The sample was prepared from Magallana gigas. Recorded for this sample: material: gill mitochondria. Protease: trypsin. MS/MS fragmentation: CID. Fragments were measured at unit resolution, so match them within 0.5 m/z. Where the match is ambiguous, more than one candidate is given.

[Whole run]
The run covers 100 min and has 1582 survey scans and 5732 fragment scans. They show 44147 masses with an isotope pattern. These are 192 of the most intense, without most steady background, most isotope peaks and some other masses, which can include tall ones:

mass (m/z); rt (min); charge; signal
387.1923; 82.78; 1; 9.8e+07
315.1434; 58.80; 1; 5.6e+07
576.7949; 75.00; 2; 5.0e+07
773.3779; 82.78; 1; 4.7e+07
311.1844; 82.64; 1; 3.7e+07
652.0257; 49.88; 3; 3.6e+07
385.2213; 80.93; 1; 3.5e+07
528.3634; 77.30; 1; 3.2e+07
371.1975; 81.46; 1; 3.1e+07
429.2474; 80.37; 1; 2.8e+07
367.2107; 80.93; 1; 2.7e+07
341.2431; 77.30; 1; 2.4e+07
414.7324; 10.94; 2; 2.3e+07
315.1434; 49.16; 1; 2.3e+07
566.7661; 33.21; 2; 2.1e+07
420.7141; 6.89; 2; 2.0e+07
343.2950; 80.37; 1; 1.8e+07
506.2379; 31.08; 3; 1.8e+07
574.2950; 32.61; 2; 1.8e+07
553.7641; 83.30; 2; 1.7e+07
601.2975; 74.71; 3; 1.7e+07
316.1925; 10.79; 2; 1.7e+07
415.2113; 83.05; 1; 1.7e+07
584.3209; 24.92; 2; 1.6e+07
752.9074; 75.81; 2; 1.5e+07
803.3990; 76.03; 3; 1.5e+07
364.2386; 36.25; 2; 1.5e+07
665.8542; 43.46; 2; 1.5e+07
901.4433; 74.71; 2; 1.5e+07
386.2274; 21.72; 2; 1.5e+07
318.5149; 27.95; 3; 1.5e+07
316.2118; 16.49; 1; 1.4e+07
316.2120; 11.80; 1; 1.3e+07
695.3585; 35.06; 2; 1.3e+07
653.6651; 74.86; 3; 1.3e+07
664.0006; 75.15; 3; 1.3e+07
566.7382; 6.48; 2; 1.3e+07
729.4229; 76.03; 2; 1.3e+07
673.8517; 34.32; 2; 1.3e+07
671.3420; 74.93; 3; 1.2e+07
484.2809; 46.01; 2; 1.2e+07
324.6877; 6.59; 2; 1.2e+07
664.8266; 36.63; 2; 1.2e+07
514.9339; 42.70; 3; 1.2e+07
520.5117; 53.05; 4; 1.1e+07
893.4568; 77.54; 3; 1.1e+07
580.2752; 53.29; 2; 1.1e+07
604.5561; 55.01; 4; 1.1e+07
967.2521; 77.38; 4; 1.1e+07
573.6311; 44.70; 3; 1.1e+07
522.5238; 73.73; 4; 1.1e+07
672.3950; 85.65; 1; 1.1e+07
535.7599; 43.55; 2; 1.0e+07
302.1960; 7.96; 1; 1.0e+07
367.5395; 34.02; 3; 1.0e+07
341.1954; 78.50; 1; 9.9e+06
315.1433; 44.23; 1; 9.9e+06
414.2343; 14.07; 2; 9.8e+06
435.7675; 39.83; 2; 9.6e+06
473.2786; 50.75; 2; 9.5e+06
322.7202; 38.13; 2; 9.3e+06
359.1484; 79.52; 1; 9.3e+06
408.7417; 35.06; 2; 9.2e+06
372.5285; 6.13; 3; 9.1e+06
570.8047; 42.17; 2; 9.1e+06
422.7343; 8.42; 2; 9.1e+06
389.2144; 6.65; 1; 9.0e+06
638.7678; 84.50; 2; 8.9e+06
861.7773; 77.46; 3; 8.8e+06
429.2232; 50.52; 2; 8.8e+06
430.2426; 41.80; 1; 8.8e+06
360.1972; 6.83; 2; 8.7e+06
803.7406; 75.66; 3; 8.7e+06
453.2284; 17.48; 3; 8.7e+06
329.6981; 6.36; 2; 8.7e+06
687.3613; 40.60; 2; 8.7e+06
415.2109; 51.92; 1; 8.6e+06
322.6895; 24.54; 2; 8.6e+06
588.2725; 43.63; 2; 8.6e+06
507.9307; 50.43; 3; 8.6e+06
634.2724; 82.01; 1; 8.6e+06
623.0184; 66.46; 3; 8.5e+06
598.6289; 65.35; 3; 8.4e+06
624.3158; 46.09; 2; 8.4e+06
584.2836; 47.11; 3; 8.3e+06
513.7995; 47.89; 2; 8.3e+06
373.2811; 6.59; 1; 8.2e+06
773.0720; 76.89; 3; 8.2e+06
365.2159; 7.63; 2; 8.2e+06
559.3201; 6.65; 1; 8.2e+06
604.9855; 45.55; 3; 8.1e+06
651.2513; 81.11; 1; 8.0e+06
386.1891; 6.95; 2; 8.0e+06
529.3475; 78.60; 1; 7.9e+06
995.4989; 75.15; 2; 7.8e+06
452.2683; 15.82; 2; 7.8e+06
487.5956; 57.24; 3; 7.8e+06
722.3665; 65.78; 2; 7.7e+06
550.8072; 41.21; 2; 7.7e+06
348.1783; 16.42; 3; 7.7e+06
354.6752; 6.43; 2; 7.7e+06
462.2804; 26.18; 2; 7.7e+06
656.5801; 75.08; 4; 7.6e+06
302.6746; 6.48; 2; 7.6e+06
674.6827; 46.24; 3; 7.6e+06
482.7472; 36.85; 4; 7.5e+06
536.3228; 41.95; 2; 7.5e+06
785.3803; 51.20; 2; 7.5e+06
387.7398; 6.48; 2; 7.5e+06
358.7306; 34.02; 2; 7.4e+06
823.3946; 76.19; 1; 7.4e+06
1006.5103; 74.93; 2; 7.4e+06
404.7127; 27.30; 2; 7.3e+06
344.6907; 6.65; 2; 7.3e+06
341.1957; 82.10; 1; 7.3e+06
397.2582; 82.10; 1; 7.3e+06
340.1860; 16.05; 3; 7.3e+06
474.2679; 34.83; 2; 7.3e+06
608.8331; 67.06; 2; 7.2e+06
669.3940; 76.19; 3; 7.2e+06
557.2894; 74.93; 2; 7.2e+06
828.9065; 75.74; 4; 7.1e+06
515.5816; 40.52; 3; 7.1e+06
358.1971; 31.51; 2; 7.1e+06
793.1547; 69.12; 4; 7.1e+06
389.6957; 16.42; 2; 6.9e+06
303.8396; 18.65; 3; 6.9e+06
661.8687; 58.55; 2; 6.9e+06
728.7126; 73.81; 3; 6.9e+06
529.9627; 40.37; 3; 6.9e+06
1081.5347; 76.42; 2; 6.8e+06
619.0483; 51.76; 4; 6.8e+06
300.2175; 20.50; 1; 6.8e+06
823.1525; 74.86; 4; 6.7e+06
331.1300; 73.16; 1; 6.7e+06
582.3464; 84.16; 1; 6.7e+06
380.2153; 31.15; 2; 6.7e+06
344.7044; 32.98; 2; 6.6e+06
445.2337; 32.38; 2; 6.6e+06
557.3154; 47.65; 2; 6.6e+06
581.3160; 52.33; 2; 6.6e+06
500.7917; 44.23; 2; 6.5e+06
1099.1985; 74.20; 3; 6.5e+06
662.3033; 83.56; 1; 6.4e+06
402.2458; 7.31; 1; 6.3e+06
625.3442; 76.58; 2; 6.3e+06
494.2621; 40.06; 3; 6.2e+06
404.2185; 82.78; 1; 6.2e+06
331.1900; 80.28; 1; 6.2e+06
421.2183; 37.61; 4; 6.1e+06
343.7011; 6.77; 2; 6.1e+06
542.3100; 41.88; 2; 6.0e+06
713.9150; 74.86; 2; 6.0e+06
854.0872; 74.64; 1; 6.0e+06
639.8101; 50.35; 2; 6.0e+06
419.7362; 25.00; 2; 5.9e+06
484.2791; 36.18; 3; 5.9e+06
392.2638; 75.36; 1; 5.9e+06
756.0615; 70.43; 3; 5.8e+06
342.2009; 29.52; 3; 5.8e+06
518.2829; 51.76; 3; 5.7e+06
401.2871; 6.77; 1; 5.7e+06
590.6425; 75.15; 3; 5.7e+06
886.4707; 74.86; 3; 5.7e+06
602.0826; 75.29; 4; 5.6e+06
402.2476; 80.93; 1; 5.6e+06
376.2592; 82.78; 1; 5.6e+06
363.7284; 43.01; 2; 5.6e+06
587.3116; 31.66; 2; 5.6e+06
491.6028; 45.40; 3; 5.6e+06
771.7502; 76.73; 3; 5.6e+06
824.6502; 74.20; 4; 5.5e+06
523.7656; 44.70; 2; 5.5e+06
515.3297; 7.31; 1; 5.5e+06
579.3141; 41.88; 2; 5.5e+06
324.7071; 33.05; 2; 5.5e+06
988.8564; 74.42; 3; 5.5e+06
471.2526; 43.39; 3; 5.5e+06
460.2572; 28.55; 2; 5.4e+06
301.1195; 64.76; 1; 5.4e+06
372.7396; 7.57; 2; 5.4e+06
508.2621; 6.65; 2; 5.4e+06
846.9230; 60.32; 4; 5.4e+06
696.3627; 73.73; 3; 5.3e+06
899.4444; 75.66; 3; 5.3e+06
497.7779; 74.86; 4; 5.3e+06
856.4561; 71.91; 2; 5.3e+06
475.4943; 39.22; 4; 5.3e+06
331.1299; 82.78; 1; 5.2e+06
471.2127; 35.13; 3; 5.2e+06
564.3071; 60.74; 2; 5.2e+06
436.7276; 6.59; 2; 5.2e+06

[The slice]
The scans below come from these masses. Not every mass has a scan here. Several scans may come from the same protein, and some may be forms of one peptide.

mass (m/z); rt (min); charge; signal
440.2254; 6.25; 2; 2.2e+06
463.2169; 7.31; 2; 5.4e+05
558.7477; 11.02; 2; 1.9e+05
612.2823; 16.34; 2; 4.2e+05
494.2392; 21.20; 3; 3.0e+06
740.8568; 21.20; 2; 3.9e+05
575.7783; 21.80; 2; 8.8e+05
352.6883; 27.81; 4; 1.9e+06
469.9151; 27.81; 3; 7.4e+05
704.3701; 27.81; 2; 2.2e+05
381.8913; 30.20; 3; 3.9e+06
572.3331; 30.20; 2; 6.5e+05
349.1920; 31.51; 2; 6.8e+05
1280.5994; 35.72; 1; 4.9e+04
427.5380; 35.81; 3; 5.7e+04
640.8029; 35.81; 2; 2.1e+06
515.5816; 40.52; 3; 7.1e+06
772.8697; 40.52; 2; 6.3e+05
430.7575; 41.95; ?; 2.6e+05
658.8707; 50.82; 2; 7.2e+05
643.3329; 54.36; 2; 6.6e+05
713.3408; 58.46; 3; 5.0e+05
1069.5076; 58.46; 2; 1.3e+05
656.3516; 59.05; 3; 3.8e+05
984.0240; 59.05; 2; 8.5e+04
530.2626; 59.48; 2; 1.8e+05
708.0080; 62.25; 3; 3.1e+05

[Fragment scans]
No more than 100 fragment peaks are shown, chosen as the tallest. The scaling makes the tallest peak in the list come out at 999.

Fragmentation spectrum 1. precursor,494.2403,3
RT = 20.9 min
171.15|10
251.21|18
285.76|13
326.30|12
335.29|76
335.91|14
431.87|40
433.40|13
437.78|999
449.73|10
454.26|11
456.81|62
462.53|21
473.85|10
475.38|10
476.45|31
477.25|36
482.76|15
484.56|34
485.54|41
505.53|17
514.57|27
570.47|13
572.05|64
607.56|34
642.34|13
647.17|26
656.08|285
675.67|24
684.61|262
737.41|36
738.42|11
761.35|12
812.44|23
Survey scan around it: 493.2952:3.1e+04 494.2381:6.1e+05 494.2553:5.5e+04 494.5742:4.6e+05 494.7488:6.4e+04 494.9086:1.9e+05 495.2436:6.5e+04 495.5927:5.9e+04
Sequences that fit:
- IGPADENDVHTQGK	99%
Protein: Golgi apparatus protein 1 (A0A8W8K097, Magallana gigas)
Peak identities: y6^2 = 335.29; y12^3 = 437.78; y9^2 = 514.57; y10^2 = 572.05; y11^2 = 607.56; y12^2 = 656.08; y13^2 = 684.61; b8 = 812.44

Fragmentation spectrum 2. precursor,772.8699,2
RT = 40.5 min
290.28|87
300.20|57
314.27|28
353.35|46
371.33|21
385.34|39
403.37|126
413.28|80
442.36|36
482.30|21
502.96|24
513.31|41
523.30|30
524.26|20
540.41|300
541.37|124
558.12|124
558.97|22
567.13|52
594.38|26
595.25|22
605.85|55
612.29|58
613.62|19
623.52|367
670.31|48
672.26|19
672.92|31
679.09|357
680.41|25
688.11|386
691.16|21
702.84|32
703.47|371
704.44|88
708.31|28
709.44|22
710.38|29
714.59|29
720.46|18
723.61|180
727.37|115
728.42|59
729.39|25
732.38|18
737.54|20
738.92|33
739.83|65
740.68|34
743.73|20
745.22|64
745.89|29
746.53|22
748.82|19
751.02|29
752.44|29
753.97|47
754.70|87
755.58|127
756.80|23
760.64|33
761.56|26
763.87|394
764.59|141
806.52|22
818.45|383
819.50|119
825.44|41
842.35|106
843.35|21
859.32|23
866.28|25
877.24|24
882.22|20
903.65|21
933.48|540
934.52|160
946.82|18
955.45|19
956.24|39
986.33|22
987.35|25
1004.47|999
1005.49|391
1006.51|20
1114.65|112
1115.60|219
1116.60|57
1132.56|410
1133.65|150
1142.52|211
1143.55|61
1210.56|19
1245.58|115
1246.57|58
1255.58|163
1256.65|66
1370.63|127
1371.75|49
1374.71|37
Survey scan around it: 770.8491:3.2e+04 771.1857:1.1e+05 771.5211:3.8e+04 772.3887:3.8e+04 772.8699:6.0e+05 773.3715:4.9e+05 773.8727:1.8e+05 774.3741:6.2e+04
Sequences that fit:
- VAELQADDYHLDR	99%
Protein: Golgi apparatus protein 1 (A0A8W8K097, Magallana gigas)
Peak identities: y2 = 290.28; b3 = 300.20; y3 = 403.37; b4 = 413.28; a5 = 513.31; y4 = 540.41; b5 = 541.37; b6-H2O = 594.38; b6 = 612.29; y10^2 = 623.52; y11-H2O^2 = 679.09; y11^2 = 688.11; y5 = 703.47; y5+i = 704.44; b7-NH3 = 710.38; y12^2 = 723.61; b7 = 727.37; b7+i = 728.42; precursor-H2O^2 = 763.87; y6 = 818.45; y6+i = 819.50; b8-NH3 = 825.44; b8 = 842.35; b8+i = 843.35; y7 = 933.48; y7+i = 934.52; y8 = 1004.47; a10 or y9-H2O = 1114.65; y9-NH3 = 1115.60; y9-NH3+i = 1116.60; y9 = 1132.56; y9+i = 1133.65; b10 = 1142.52; b10+i = 1143.55; y10 = 1245.58; y10+i = 1246.57; b11 = 1255.58; b11+i = 1256.65; b12 = 1370.63; b12+i = 1371.75; y11 = 1374.71

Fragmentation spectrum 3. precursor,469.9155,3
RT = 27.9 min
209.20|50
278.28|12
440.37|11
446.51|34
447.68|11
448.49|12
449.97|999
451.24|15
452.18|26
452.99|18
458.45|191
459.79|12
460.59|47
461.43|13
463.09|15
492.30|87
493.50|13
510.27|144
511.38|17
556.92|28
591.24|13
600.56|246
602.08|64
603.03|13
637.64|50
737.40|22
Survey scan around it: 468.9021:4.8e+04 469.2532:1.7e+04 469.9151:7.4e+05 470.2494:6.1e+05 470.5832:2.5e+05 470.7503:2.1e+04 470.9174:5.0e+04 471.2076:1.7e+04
Sequences that fit:
- AHSVDLRPEVER	90%
Protein: Golgi apparatus protein 1 (A0A8W8K097, Magallana gigas)
Peak identities: b2 = 209.20; y11^3 = 446.51; y7^2 = 449.97; b5-H2O = 492.30; b5-H2O+i = 493.50; b5 = 510.27; b5+i = 511.38; y9^2 = 556.92; y10^2 = 600.56

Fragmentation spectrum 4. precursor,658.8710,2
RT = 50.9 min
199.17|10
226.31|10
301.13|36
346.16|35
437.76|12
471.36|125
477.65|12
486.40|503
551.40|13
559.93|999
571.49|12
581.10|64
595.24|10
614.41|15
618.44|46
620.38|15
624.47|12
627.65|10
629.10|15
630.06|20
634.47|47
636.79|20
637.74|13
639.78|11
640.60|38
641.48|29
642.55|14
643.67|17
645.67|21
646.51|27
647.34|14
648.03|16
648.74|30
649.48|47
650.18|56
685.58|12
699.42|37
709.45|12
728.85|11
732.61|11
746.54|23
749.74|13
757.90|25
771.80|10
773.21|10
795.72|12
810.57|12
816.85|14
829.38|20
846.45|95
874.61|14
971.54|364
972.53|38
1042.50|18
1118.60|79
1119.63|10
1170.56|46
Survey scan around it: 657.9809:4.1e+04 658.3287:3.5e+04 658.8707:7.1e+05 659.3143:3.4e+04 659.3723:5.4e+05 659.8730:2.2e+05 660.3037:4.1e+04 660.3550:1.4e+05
Sequences that fit:
- VVFPQQFPVQK	99%
Protein: G-protein coupled receptor 133 (A0A8W8NH01, Magallana gigas)
Peak identities: b3 = 346.16; y4 = 471.36; y8^2 = 486.40; y9^2 = 559.93; y5 = 618.44; b6 = 699.42; y6 = 746.54; b7-NH3 = 829.38; b7 = 846.45; y8 = 971.54; y8+i = 972.53; y9 = 1118.60; y9+i = 1119.63; b10 = 1170.56

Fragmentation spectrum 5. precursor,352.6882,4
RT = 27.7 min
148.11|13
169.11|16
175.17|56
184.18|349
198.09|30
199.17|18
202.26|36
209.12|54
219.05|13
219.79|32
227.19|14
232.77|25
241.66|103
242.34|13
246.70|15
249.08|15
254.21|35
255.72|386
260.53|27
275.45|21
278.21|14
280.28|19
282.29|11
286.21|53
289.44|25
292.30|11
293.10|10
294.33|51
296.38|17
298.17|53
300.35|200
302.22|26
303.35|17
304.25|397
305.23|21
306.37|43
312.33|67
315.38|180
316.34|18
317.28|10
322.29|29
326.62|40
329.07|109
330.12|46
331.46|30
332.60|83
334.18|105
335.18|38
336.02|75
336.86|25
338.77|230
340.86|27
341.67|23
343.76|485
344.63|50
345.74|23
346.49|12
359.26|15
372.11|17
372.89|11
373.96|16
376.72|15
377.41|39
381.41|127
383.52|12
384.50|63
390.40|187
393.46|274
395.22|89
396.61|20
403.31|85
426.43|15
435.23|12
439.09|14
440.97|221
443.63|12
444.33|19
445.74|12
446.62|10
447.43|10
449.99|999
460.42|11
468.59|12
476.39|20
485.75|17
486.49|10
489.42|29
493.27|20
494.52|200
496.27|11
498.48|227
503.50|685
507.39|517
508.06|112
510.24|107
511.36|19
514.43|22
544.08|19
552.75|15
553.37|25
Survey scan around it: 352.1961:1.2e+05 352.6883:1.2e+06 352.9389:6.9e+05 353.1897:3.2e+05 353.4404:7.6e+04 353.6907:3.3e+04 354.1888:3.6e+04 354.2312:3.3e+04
Same neutral mass as scan 3, in a different charge state and at about the same time. Recurring here: that scan's b2, b5 and y7^2.
Sequences that fit:
- AHSVDLRPEVER	99%
Protein: Golgi apparatus protein 1 (A0A8W8K097, Magallana gigas)
Peak identities: y1 = 175.17; b2 = 209.12; b5^2 = 255.72; y7^3 = 300.35; y2 = 304.25; y5^2 = 315.38; y8^3 = 338.77; b7-H2O^2 = 381.41; b7^2 = 390.40; y6^2 = 393.46; b4 = 395.22; y3 = 403.31; y7^2 = 449.99; b9-H2O^2 = 494.52; y8-H2O^2 = 498.48; b9^2 = 503.50; y8^2 = 507.39; b5 = 510.24; b5+i = 511.36

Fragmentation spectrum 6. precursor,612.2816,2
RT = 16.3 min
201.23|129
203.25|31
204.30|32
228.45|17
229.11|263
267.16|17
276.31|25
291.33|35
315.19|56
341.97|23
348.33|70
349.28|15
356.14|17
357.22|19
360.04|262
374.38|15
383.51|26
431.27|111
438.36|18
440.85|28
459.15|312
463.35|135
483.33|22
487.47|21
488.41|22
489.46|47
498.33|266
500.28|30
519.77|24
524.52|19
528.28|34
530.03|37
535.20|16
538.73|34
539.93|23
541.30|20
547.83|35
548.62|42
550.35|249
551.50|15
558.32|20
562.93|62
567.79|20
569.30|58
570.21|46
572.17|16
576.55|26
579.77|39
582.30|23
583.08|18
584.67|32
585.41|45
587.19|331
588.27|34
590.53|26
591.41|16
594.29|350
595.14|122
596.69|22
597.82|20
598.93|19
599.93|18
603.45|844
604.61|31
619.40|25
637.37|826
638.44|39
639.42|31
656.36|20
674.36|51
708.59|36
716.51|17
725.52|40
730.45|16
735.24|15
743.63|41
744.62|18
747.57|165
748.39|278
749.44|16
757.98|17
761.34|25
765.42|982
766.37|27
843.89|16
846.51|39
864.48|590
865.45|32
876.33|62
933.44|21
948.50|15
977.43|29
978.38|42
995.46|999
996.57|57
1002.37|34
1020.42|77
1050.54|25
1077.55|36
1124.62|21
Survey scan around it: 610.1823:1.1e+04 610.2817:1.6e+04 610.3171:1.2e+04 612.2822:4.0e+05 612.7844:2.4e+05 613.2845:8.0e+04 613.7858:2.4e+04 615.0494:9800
Sequences that fit:
- VEMVQSSDGSGK	99%
Protein: Golgi apparatus protein 1 (A0A8W8K097, Magallana gigas)
Peak identities: a2 = 201.23; y2 = 204.30; b2 = 229.11; y3 = 291.33; y4 = 348.33; b3 = 360.04; a4 = 431.27; b4 = 459.15; y5 = 463.35; y10^2 = 498.33; y6 = 550.35; y6+i = 551.50; b5-H2O = 569.30; b5 = 587.19; b5+i = 588.27; precursor-H2O^2 = 603.45; y7 = 637.37; y7+i = 638.44; b6-H2O = 656.36; b6 = 674.36; y8-NH3 = 748.39; y8-NH3+i = 749.44; b7 = 761.34; y8 = 765.42; y8+i = 766.37; y9 = 864.48; y9+i = 865.45; b8 = 876.33; b9 = 933.44; y10-H2O = 977.43; y10 = 995.46; y10+i = 996.57; b10-H2O = 1002.37; b10 = 1020.42; b11 = 1077.55; y11 = 1124.62

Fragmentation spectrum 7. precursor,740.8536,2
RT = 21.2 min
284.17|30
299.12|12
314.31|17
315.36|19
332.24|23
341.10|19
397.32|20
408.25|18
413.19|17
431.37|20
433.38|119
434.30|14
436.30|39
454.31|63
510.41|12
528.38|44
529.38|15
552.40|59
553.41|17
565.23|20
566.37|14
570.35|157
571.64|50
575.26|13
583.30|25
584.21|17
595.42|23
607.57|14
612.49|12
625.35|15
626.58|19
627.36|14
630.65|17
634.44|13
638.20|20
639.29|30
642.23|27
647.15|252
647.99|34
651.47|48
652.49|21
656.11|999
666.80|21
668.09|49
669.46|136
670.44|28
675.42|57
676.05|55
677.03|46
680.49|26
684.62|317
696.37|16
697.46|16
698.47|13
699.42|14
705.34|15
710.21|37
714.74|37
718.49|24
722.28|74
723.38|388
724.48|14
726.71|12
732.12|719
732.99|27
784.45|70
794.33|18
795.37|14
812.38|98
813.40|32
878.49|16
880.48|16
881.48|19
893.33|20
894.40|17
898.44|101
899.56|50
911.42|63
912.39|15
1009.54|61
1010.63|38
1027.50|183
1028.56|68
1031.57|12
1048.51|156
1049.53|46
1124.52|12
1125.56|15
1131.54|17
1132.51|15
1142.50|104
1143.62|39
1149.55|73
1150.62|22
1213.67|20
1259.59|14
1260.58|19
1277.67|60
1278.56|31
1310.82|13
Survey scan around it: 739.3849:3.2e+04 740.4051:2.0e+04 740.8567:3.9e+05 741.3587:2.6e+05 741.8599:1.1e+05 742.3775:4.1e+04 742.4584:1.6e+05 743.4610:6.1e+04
Same neutral mass as scan 1, in a different charge state and at about the same time. Shared peaks include that scan's b8, y12^2 and y13^2.
Sequences that fit:
- IGPADENDVHTQGK	99%
Protein: Golgi apparatus protein 1 (A0A8W8K097, Magallana gigas)
Peak identities: y3 = 332.24; y4 = 433.38; y4+i = 434.30; b5-H2O = 436.30; b5 = 454.31; y5-H2O = 552.40; b6-H2O = 565.23; y5 = 570.35; b6 = 583.30; y6-H2O = 651.47; y6-H2O+i = 652.49; y12^2 = 656.11; y6 = 669.46; y6+i = 670.44; y13^2 = 684.62; precursor-H2O^2 = 732.12; y7 = 784.45; b8 = 812.38; b8+i = 813.40; y8 = 898.44; y8+i = 899.56; b9 = 911.42; b9+i = 912.39; y9-H2O = 1009.54; y9-H2O+i = 1010.63; y9 = 1027.50; y9+i = 1028.56; b10 = 1048.51; b10+i = 1049.53; y10 = 1142.50; y10+i = 1143.62; b11 = 1149.55; b11+i = 1150.62; y11 = 1213.67; b12 = 1277.67; b12+i = 1278.56

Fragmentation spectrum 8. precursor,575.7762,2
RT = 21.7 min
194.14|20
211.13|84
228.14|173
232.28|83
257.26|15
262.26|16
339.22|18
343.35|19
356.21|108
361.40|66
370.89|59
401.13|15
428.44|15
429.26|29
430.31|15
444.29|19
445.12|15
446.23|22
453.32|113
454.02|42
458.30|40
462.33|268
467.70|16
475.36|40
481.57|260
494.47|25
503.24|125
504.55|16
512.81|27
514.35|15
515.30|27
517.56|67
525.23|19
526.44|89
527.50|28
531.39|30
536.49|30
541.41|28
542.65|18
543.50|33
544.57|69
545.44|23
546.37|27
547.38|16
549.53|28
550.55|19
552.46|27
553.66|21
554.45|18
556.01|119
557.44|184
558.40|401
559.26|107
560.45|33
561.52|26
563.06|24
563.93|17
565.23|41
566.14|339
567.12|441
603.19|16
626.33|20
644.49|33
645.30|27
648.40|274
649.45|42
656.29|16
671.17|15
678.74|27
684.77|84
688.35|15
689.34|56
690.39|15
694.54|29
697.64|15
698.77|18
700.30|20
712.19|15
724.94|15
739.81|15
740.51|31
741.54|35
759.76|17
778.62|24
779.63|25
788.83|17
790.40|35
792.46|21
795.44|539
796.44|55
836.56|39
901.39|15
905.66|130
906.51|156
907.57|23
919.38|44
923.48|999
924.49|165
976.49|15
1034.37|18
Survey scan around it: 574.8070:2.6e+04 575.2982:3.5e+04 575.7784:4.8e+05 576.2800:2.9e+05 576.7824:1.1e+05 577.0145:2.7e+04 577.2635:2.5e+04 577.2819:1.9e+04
Sequences that fit:
- VQQFADTEGR	99%
Protein: methylmalonyl-CoA mutase (CGI_10009501, K1QE55, Magallana gigas)
Peak identities: b2-NH3 = 211.13; b2 = 228.14; y2 = 232.28; b3 = 356.21; y3 = 361.40; y8-H2O^2 = 453.32; y4 = 462.33; a4 = 475.36; b4 = 503.24; y9^2 = 526.44; b5-NH3 = 557.44; precursor-H2O^2 = 567.12; y6 = 648.40; y6+i = 649.45; b6 = 689.34; b6+i = 690.39; b7 = 790.40; y7 = 795.44; y7+i = 796.44; y8-NH3 = 906.51; y8-NH3+i = 907.57; b8 = 919.38; y8 = 923.48; y8+i = 924.49

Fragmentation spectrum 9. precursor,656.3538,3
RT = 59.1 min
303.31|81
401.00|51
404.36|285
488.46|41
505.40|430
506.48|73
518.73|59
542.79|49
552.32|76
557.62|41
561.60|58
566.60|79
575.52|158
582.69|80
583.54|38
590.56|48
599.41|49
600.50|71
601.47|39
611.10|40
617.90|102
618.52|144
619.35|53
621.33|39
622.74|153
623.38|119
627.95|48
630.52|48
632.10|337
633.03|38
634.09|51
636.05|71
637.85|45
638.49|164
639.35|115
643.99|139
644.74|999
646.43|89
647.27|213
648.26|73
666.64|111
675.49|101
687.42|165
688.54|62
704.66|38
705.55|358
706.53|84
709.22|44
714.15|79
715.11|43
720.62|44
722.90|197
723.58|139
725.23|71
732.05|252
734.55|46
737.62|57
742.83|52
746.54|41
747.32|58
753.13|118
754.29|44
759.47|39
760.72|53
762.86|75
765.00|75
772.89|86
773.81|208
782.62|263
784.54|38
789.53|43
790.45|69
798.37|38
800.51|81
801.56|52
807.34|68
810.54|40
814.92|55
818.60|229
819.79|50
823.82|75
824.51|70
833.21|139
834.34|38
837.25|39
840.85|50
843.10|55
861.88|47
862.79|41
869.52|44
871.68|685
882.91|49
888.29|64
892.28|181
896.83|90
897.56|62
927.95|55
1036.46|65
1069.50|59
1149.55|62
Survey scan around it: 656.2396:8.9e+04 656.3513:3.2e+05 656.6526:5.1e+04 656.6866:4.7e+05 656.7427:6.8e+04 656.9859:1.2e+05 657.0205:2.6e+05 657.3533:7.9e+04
Sequences that fit:
- TVKEYVNSDILSLTTQR	99%
Protein: G-protein coupled receptor 133 (A0A8W8NH01, Magallana gigas)
Peak identities: y2 = 303.31; y3 = 404.36; y4 = 505.40; y4+i = 506.48; b10^2 = 575.52; y5-H2O = 600.50; y5 = 618.52; y5+i = 619.35; b11^2 = 632.10; b12-H2O^2 = 666.64; b12^2 = 675.49; y6-H2O = 687.42; y6 = 705.55; y6+i = 706.53; b13^2 = 732.05; b14^2 = 782.62; y7-H2O = 800.51; y7 = 818.60; y7+i = 819.79; b15^2 = 833.21

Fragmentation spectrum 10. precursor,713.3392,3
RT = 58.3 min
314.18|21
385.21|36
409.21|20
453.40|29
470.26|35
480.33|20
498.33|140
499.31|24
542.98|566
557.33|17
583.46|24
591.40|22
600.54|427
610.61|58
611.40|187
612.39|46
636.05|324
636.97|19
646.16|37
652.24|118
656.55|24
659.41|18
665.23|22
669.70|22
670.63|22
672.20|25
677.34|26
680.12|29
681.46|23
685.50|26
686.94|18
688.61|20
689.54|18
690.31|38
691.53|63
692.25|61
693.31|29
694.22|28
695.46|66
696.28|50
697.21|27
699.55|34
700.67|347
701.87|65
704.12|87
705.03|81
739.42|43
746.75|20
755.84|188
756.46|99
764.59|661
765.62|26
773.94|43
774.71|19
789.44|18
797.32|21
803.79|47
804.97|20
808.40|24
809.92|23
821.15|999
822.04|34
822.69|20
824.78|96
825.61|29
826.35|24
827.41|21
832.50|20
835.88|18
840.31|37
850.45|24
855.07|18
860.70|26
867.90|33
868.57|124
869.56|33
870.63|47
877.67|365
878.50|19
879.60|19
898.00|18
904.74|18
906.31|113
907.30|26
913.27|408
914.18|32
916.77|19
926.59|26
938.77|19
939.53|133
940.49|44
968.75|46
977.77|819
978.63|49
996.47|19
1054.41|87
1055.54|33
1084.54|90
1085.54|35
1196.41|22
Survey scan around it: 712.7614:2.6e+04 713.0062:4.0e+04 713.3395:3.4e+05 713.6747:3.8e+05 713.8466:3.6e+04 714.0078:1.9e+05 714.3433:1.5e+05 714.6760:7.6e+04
Sequences that fit:
- ALEALIQEADPGSDYRM(ox)DK	95%
Protein: Golgi apparatus protein 1 (A0A8W8K097, Magallana gigas)
Peak identities: b3 = 314.18; b4 = 385.21; b5-H2O = 480.33; b5 = 498.33; b5+i = 499.31; y9^2 = 542.98; y10^2 = 600.54; b6 = 611.40; b6+i = 612.39; y11^2 = 636.05; y17^3 = 652.24; y12^2 = 700.67; b7 = 739.42; y13^2 = 764.59; y14^2 = 821.15; y6-NH3 = 826.35; b8-H2O = 850.45; b8 or y15-H2O^2 = 868.57; y15^2 = 877.67; y16^2 = 913.27; b9 = 939.53; b9+i = 940.49; y17^2 = 977.77; y9 = 1084.54; y9+i = 1085.54

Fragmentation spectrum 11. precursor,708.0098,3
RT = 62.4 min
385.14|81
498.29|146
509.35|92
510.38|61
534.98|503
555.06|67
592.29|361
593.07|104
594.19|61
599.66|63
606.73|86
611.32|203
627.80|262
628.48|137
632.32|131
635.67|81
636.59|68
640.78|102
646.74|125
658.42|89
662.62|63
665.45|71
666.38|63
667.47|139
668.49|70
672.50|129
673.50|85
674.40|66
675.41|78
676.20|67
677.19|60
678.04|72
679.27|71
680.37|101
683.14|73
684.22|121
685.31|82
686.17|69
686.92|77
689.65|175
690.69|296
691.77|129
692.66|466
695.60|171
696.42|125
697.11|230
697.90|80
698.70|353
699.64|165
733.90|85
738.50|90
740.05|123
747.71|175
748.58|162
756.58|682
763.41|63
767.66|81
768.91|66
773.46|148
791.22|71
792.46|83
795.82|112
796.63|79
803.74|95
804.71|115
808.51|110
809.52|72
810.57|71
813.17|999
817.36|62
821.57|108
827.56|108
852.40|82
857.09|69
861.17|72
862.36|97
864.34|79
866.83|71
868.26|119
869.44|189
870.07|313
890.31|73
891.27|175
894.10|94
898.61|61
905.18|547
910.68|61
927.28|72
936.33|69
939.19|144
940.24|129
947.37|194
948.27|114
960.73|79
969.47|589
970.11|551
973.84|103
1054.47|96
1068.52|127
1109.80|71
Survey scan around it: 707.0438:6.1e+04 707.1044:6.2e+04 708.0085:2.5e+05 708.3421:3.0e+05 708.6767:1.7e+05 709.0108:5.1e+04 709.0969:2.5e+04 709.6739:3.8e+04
Against scan 10, the neutral mass is about 15.99 Da lighter. Recurring here: scan 10's b4, b5 and b6. Shifted by that mass, divided by the ion's charge: scan 10's y9 to 1068.52, y9^2 to 534.98, y10^2 to 592.29, y11^2 to 627.80, y12^2 to 692.66.
Sequences that fit:
- ALEALIQEADPGSDYRMDK	99%
Protein: Golgi apparatus protein 1 (A0A8W8K097, Magallana gigas)
Peak identities: b4 = 385.14; b5 = 498.29; y9^2 = 534.98; y10^2 = 592.29; b6 = 611.32; y11^2 = 627.80; y12^2 = 692.66; y13^2 = 756.58; y14^2 = 813.17; y15^2 = 869.44; y16^2 = 905.18; y17^2 = 969.47; b10 = 1054.47; y9 = 1068.52

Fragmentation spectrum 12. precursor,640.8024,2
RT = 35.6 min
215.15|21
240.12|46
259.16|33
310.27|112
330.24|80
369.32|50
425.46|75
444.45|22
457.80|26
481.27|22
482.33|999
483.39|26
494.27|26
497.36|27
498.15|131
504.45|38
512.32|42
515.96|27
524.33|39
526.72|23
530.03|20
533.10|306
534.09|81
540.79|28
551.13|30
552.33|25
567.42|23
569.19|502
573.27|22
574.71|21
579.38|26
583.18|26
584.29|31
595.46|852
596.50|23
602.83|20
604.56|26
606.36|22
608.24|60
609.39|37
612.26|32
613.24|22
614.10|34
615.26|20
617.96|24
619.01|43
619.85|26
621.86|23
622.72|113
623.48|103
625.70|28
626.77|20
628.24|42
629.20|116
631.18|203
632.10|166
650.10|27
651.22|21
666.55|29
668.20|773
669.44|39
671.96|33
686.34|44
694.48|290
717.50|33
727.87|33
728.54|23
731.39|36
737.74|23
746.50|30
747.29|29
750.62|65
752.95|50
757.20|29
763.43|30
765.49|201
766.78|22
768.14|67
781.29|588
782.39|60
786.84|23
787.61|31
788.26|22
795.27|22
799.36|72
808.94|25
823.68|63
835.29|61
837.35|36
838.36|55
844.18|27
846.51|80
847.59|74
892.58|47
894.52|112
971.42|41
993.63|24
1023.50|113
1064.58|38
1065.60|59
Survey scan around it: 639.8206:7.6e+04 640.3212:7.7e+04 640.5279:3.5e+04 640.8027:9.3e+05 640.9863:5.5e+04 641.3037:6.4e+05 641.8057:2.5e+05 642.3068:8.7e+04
Sequences that fit:
- EQEEAVIGDYK	99%
Protein: Golgi apparatus protein 1 (A0A8W8K097, Magallana gigas)
Peak identities: b2-H2O = 240.12; y2 = 310.27; y4 = 482.33; y4+i = 483.39; b4-H2O = 498.15; y5 = 595.46; y5+i = 596.50; b6 = 686.34; y6 = 694.48; y7 = 765.49; y8 = 894.52; b9 = 971.42; y9 = 1023.50

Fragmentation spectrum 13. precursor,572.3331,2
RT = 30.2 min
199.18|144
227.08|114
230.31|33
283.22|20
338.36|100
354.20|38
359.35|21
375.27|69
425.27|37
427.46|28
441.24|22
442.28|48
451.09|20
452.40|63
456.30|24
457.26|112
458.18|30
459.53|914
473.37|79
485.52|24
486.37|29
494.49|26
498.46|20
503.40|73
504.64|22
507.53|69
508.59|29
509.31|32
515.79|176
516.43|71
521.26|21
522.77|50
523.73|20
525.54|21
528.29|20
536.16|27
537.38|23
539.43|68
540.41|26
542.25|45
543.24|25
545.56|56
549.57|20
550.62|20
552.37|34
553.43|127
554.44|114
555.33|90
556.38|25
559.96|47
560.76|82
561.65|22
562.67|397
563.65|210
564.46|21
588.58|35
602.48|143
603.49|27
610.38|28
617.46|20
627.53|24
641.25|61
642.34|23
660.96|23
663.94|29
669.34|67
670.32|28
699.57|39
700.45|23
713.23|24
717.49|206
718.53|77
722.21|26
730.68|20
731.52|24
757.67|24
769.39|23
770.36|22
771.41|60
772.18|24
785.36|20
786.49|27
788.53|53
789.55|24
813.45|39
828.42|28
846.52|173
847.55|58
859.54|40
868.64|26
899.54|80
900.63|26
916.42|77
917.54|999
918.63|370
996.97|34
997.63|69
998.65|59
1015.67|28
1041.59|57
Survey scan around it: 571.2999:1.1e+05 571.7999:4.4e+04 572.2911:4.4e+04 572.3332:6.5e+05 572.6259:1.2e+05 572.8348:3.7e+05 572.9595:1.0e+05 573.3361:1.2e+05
Sequences that fit:
- LIAEDVKVEK	99%
Protein: Golgi apparatus protein 1 (A0A8W8K097, Magallana gigas)
Peak identities: a2 = 199.18; b2 = 227.08; y3 = 375.27; y8^2 = 459.53; y4-NH3 = 486.37; y4 = 503.40; y9^2 = 515.79; b5 = 542.25; y5 = 602.48; y5+i = 603.49; y6 = 717.49; y6+i = 718.53; y7 = 846.52; y7+i = 847.55; b8 = 868.64; y8-H2O = 899.54; y8-H2O+i = 900.63; y8 = 917.54; y8+i = 918.63; b9 = 997.63

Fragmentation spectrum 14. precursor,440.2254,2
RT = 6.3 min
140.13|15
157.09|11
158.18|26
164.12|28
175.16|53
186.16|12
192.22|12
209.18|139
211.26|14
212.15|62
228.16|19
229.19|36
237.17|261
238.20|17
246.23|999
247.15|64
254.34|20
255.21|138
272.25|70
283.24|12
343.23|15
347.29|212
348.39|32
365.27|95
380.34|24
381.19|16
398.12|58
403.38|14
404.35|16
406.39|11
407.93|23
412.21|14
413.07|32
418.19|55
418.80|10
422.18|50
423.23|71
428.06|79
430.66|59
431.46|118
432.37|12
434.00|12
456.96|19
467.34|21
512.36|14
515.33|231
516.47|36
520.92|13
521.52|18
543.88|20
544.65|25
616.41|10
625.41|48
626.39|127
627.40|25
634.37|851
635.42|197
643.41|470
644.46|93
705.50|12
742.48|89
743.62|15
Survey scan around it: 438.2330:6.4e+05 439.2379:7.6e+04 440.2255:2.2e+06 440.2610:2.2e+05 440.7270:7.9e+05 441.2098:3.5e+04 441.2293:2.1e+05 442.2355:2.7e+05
Sequences that fit:
- HVQPGDAR	99%
Protein: Golgi apparatus protein 1 (A0A8W8K097, Magallana gigas)
Peak identities: y1-NH3 = 158.18; y1 = 175.16; a2 = 209.18; y2-NH3 = 229.19; b2 = 237.17; y2 = 246.23; b3-H2O = 347.29; b3 = 365.27; y4 = 418.19; precursor-H2O^2 = 431.46; y5 = 515.33; y5+i = 516.47; y6-H2O = 625.41; y6-NH3 = 626.39; y6-NH3+i = 627.40; b6 = 634.37; b6+i = 635.42; y6 = 643.41; y6+i = 644.46; y7 = 742.48; y7+i = 743.62

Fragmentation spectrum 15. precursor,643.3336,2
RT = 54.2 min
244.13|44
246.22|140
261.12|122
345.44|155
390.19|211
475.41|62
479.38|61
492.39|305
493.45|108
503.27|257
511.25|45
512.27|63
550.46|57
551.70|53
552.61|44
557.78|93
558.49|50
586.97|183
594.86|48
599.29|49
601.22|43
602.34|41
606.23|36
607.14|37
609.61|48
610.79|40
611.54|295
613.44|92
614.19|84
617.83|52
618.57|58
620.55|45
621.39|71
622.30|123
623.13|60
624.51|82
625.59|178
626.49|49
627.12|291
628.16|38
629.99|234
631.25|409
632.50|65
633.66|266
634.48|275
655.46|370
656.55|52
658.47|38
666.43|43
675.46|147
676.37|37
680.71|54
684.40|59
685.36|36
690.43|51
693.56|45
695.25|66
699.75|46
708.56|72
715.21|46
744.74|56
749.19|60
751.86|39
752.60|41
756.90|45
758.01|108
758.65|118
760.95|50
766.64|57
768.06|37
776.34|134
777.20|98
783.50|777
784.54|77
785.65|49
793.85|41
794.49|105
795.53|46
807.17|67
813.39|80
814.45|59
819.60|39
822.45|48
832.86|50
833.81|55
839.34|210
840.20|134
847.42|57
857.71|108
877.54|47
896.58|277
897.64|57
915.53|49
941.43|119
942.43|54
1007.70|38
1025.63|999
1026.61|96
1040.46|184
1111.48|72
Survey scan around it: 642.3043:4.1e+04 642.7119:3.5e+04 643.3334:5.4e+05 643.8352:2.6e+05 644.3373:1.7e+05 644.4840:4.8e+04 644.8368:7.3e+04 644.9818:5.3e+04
Sequences that fit:
- LM(ox)EIQYFVAR	99%
Protein: Golgi apparatus protein 1 (A0A8W8K097, Magallana gigas)
Peak identities: y2 = 246.22; b2 = 261.12; b3 = 390.19; y4 = 492.39; y4+i = 493.45; b4 = 503.27; y9^2 = 586.97; b5-H2O = 613.44; b5 = 631.25; precursor-H2O^2 = 634.48; y5 = 655.46; y5+i = 656.55; b6-H2O = 776.34; y6 = 783.50; y6+i = 784.54; b6 = 794.49; b6+i = 795.53; y7 = 896.58; y7+i = 897.64; b7 = 941.43; b7+i = 942.43; y8 = 1025.63; y8+i = 1026.61; b8 = 1040.46

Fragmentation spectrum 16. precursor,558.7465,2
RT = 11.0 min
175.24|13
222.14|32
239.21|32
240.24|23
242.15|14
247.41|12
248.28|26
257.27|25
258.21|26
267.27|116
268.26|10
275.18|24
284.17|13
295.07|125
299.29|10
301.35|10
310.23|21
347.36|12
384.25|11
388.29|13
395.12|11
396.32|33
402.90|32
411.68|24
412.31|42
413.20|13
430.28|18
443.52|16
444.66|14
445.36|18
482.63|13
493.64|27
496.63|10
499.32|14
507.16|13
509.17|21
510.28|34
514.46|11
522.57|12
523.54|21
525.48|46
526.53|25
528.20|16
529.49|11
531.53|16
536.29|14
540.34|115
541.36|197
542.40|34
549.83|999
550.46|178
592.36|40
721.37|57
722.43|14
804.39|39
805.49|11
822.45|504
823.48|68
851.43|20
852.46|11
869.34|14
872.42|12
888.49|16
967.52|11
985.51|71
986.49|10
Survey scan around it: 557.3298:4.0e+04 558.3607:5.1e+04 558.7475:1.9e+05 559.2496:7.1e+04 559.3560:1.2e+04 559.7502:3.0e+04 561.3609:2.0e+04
Sequences that fit:
- MYTENTETK	99%
Protein: G-protein coupled receptor 133 (A0A8W8NH01, Magallana gigas)
Peak identities: y2 = 248.28; a2 = 267.27; b2 = 295.07; b3 = 396.32; y7^2 = 411.68; precursor-H2O^2 = 549.83; y5 = 592.36; y6 = 721.37; y7-H2O = 804.39; y7 = 822.45; y7+i = 823.48; b7-H2O = 851.43; y8 = 985.51; y8+i = 986.49

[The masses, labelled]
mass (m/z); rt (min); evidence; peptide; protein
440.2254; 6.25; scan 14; HVQPGDAR; Golgi apparatus protein 1 (A0A8W8K097)
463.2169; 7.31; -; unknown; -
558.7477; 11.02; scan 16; MYTENTETK; G-protein coupled receptor 133 (A0A8W8NH01)
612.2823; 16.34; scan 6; VEMVQSSDGSGK; Golgi apparatus protein 1 (A0A8W8K097)
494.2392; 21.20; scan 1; IGPADENDVHTQGK; Golgi apparatus protein 1 (A0A8W8K097)
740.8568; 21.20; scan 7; IGPADENDVHTQGK; Golgi apparatus protein 1 (A0A8W8K097)
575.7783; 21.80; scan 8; VQQFADTEGR; methylmalonyl-CoA mutase (K1QE55)
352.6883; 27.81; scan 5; AHSVDLRPEVER; Golgi apparatus protein 1 (A0A8W8K097)
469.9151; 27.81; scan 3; AHSVDLRPEVER; Golgi apparatus protein 1 (A0A8W8K097)
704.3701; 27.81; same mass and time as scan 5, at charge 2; AHSVDLRPEVER; Golgi apparatus protein 1 (A0A8W8K097)
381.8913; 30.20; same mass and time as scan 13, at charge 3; LIAEDVKVEK; Golgi apparatus protein 1 (A0A8W8K097)
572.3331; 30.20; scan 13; LIAEDVKVEK; Golgi apparatus protein 1 (A0A8W8K097)
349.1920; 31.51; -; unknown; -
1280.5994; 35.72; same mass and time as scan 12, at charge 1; EQEEAVIGDYK; Golgi apparatus protein 1 (A0A8W8K097)
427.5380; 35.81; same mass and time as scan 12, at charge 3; EQEEAVIGDYK; Golgi apparatus protein 1 (A0A8W8K097)
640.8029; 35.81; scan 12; EQEEAVIGDYK; Golgi apparatus protein 1 (A0A8W8K097)
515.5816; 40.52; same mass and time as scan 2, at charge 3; VAELQADDYHLDR; Golgi apparatus protein 1 (A0A8W8K097)
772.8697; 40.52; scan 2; VAELQADDYHLDR; Golgi apparatus protein 1 (A0A8W8K097)
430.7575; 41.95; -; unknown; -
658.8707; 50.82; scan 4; VVFPQQFPVQK; G-protein coupled receptor 133 (A0A8W8NH01)
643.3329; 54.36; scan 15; LM(ox)EIQYFVAR; Golgi apparatus protein 1 (A0A8W8K097)
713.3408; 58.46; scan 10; ALEALIQEADPGSDYRM(ox)DK; Golgi apparatus protein 1 (A0A8W8K097)
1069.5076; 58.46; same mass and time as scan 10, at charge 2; ALEALIQEADPGSDYRM(ox)DK; Golgi apparatus protein 1 (A0A8W8K097)
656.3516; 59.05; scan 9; TVKEYVNSDILSLTTQR; G-protein coupled receptor 133 (A0A8W8NH01)
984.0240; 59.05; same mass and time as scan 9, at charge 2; TVKEYVNSDILSLTTQR; G-protein coupled receptor 133 (A0A8W8NH01)
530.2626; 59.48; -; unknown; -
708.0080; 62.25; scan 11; ALEALIQEADPGSDYRMDK; Golgi apparatus protein 1 (A0A8W8K097)

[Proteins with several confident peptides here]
- Scans 1, 2, 3, 5, 6, 7, 10, 11, 12, 13, 14 and 15: 9 peptides of Golgi apparatus protein 1 (A0A8W8K097, Magallana gigas). These scans cover residues 234-247, 270-282, 333-342, 464-482, 498-505, 527-536, 655-666, 898-908 and 1066-1077 of its 1235 residues.
- Scans 4, 9 and 16: 3 peptides of G-protein coupled receptor 133 (A0A8W8NH01, Magallana gigas). These scans cover residues 58-68, 260-268 and 791-807 of its 1235 residues.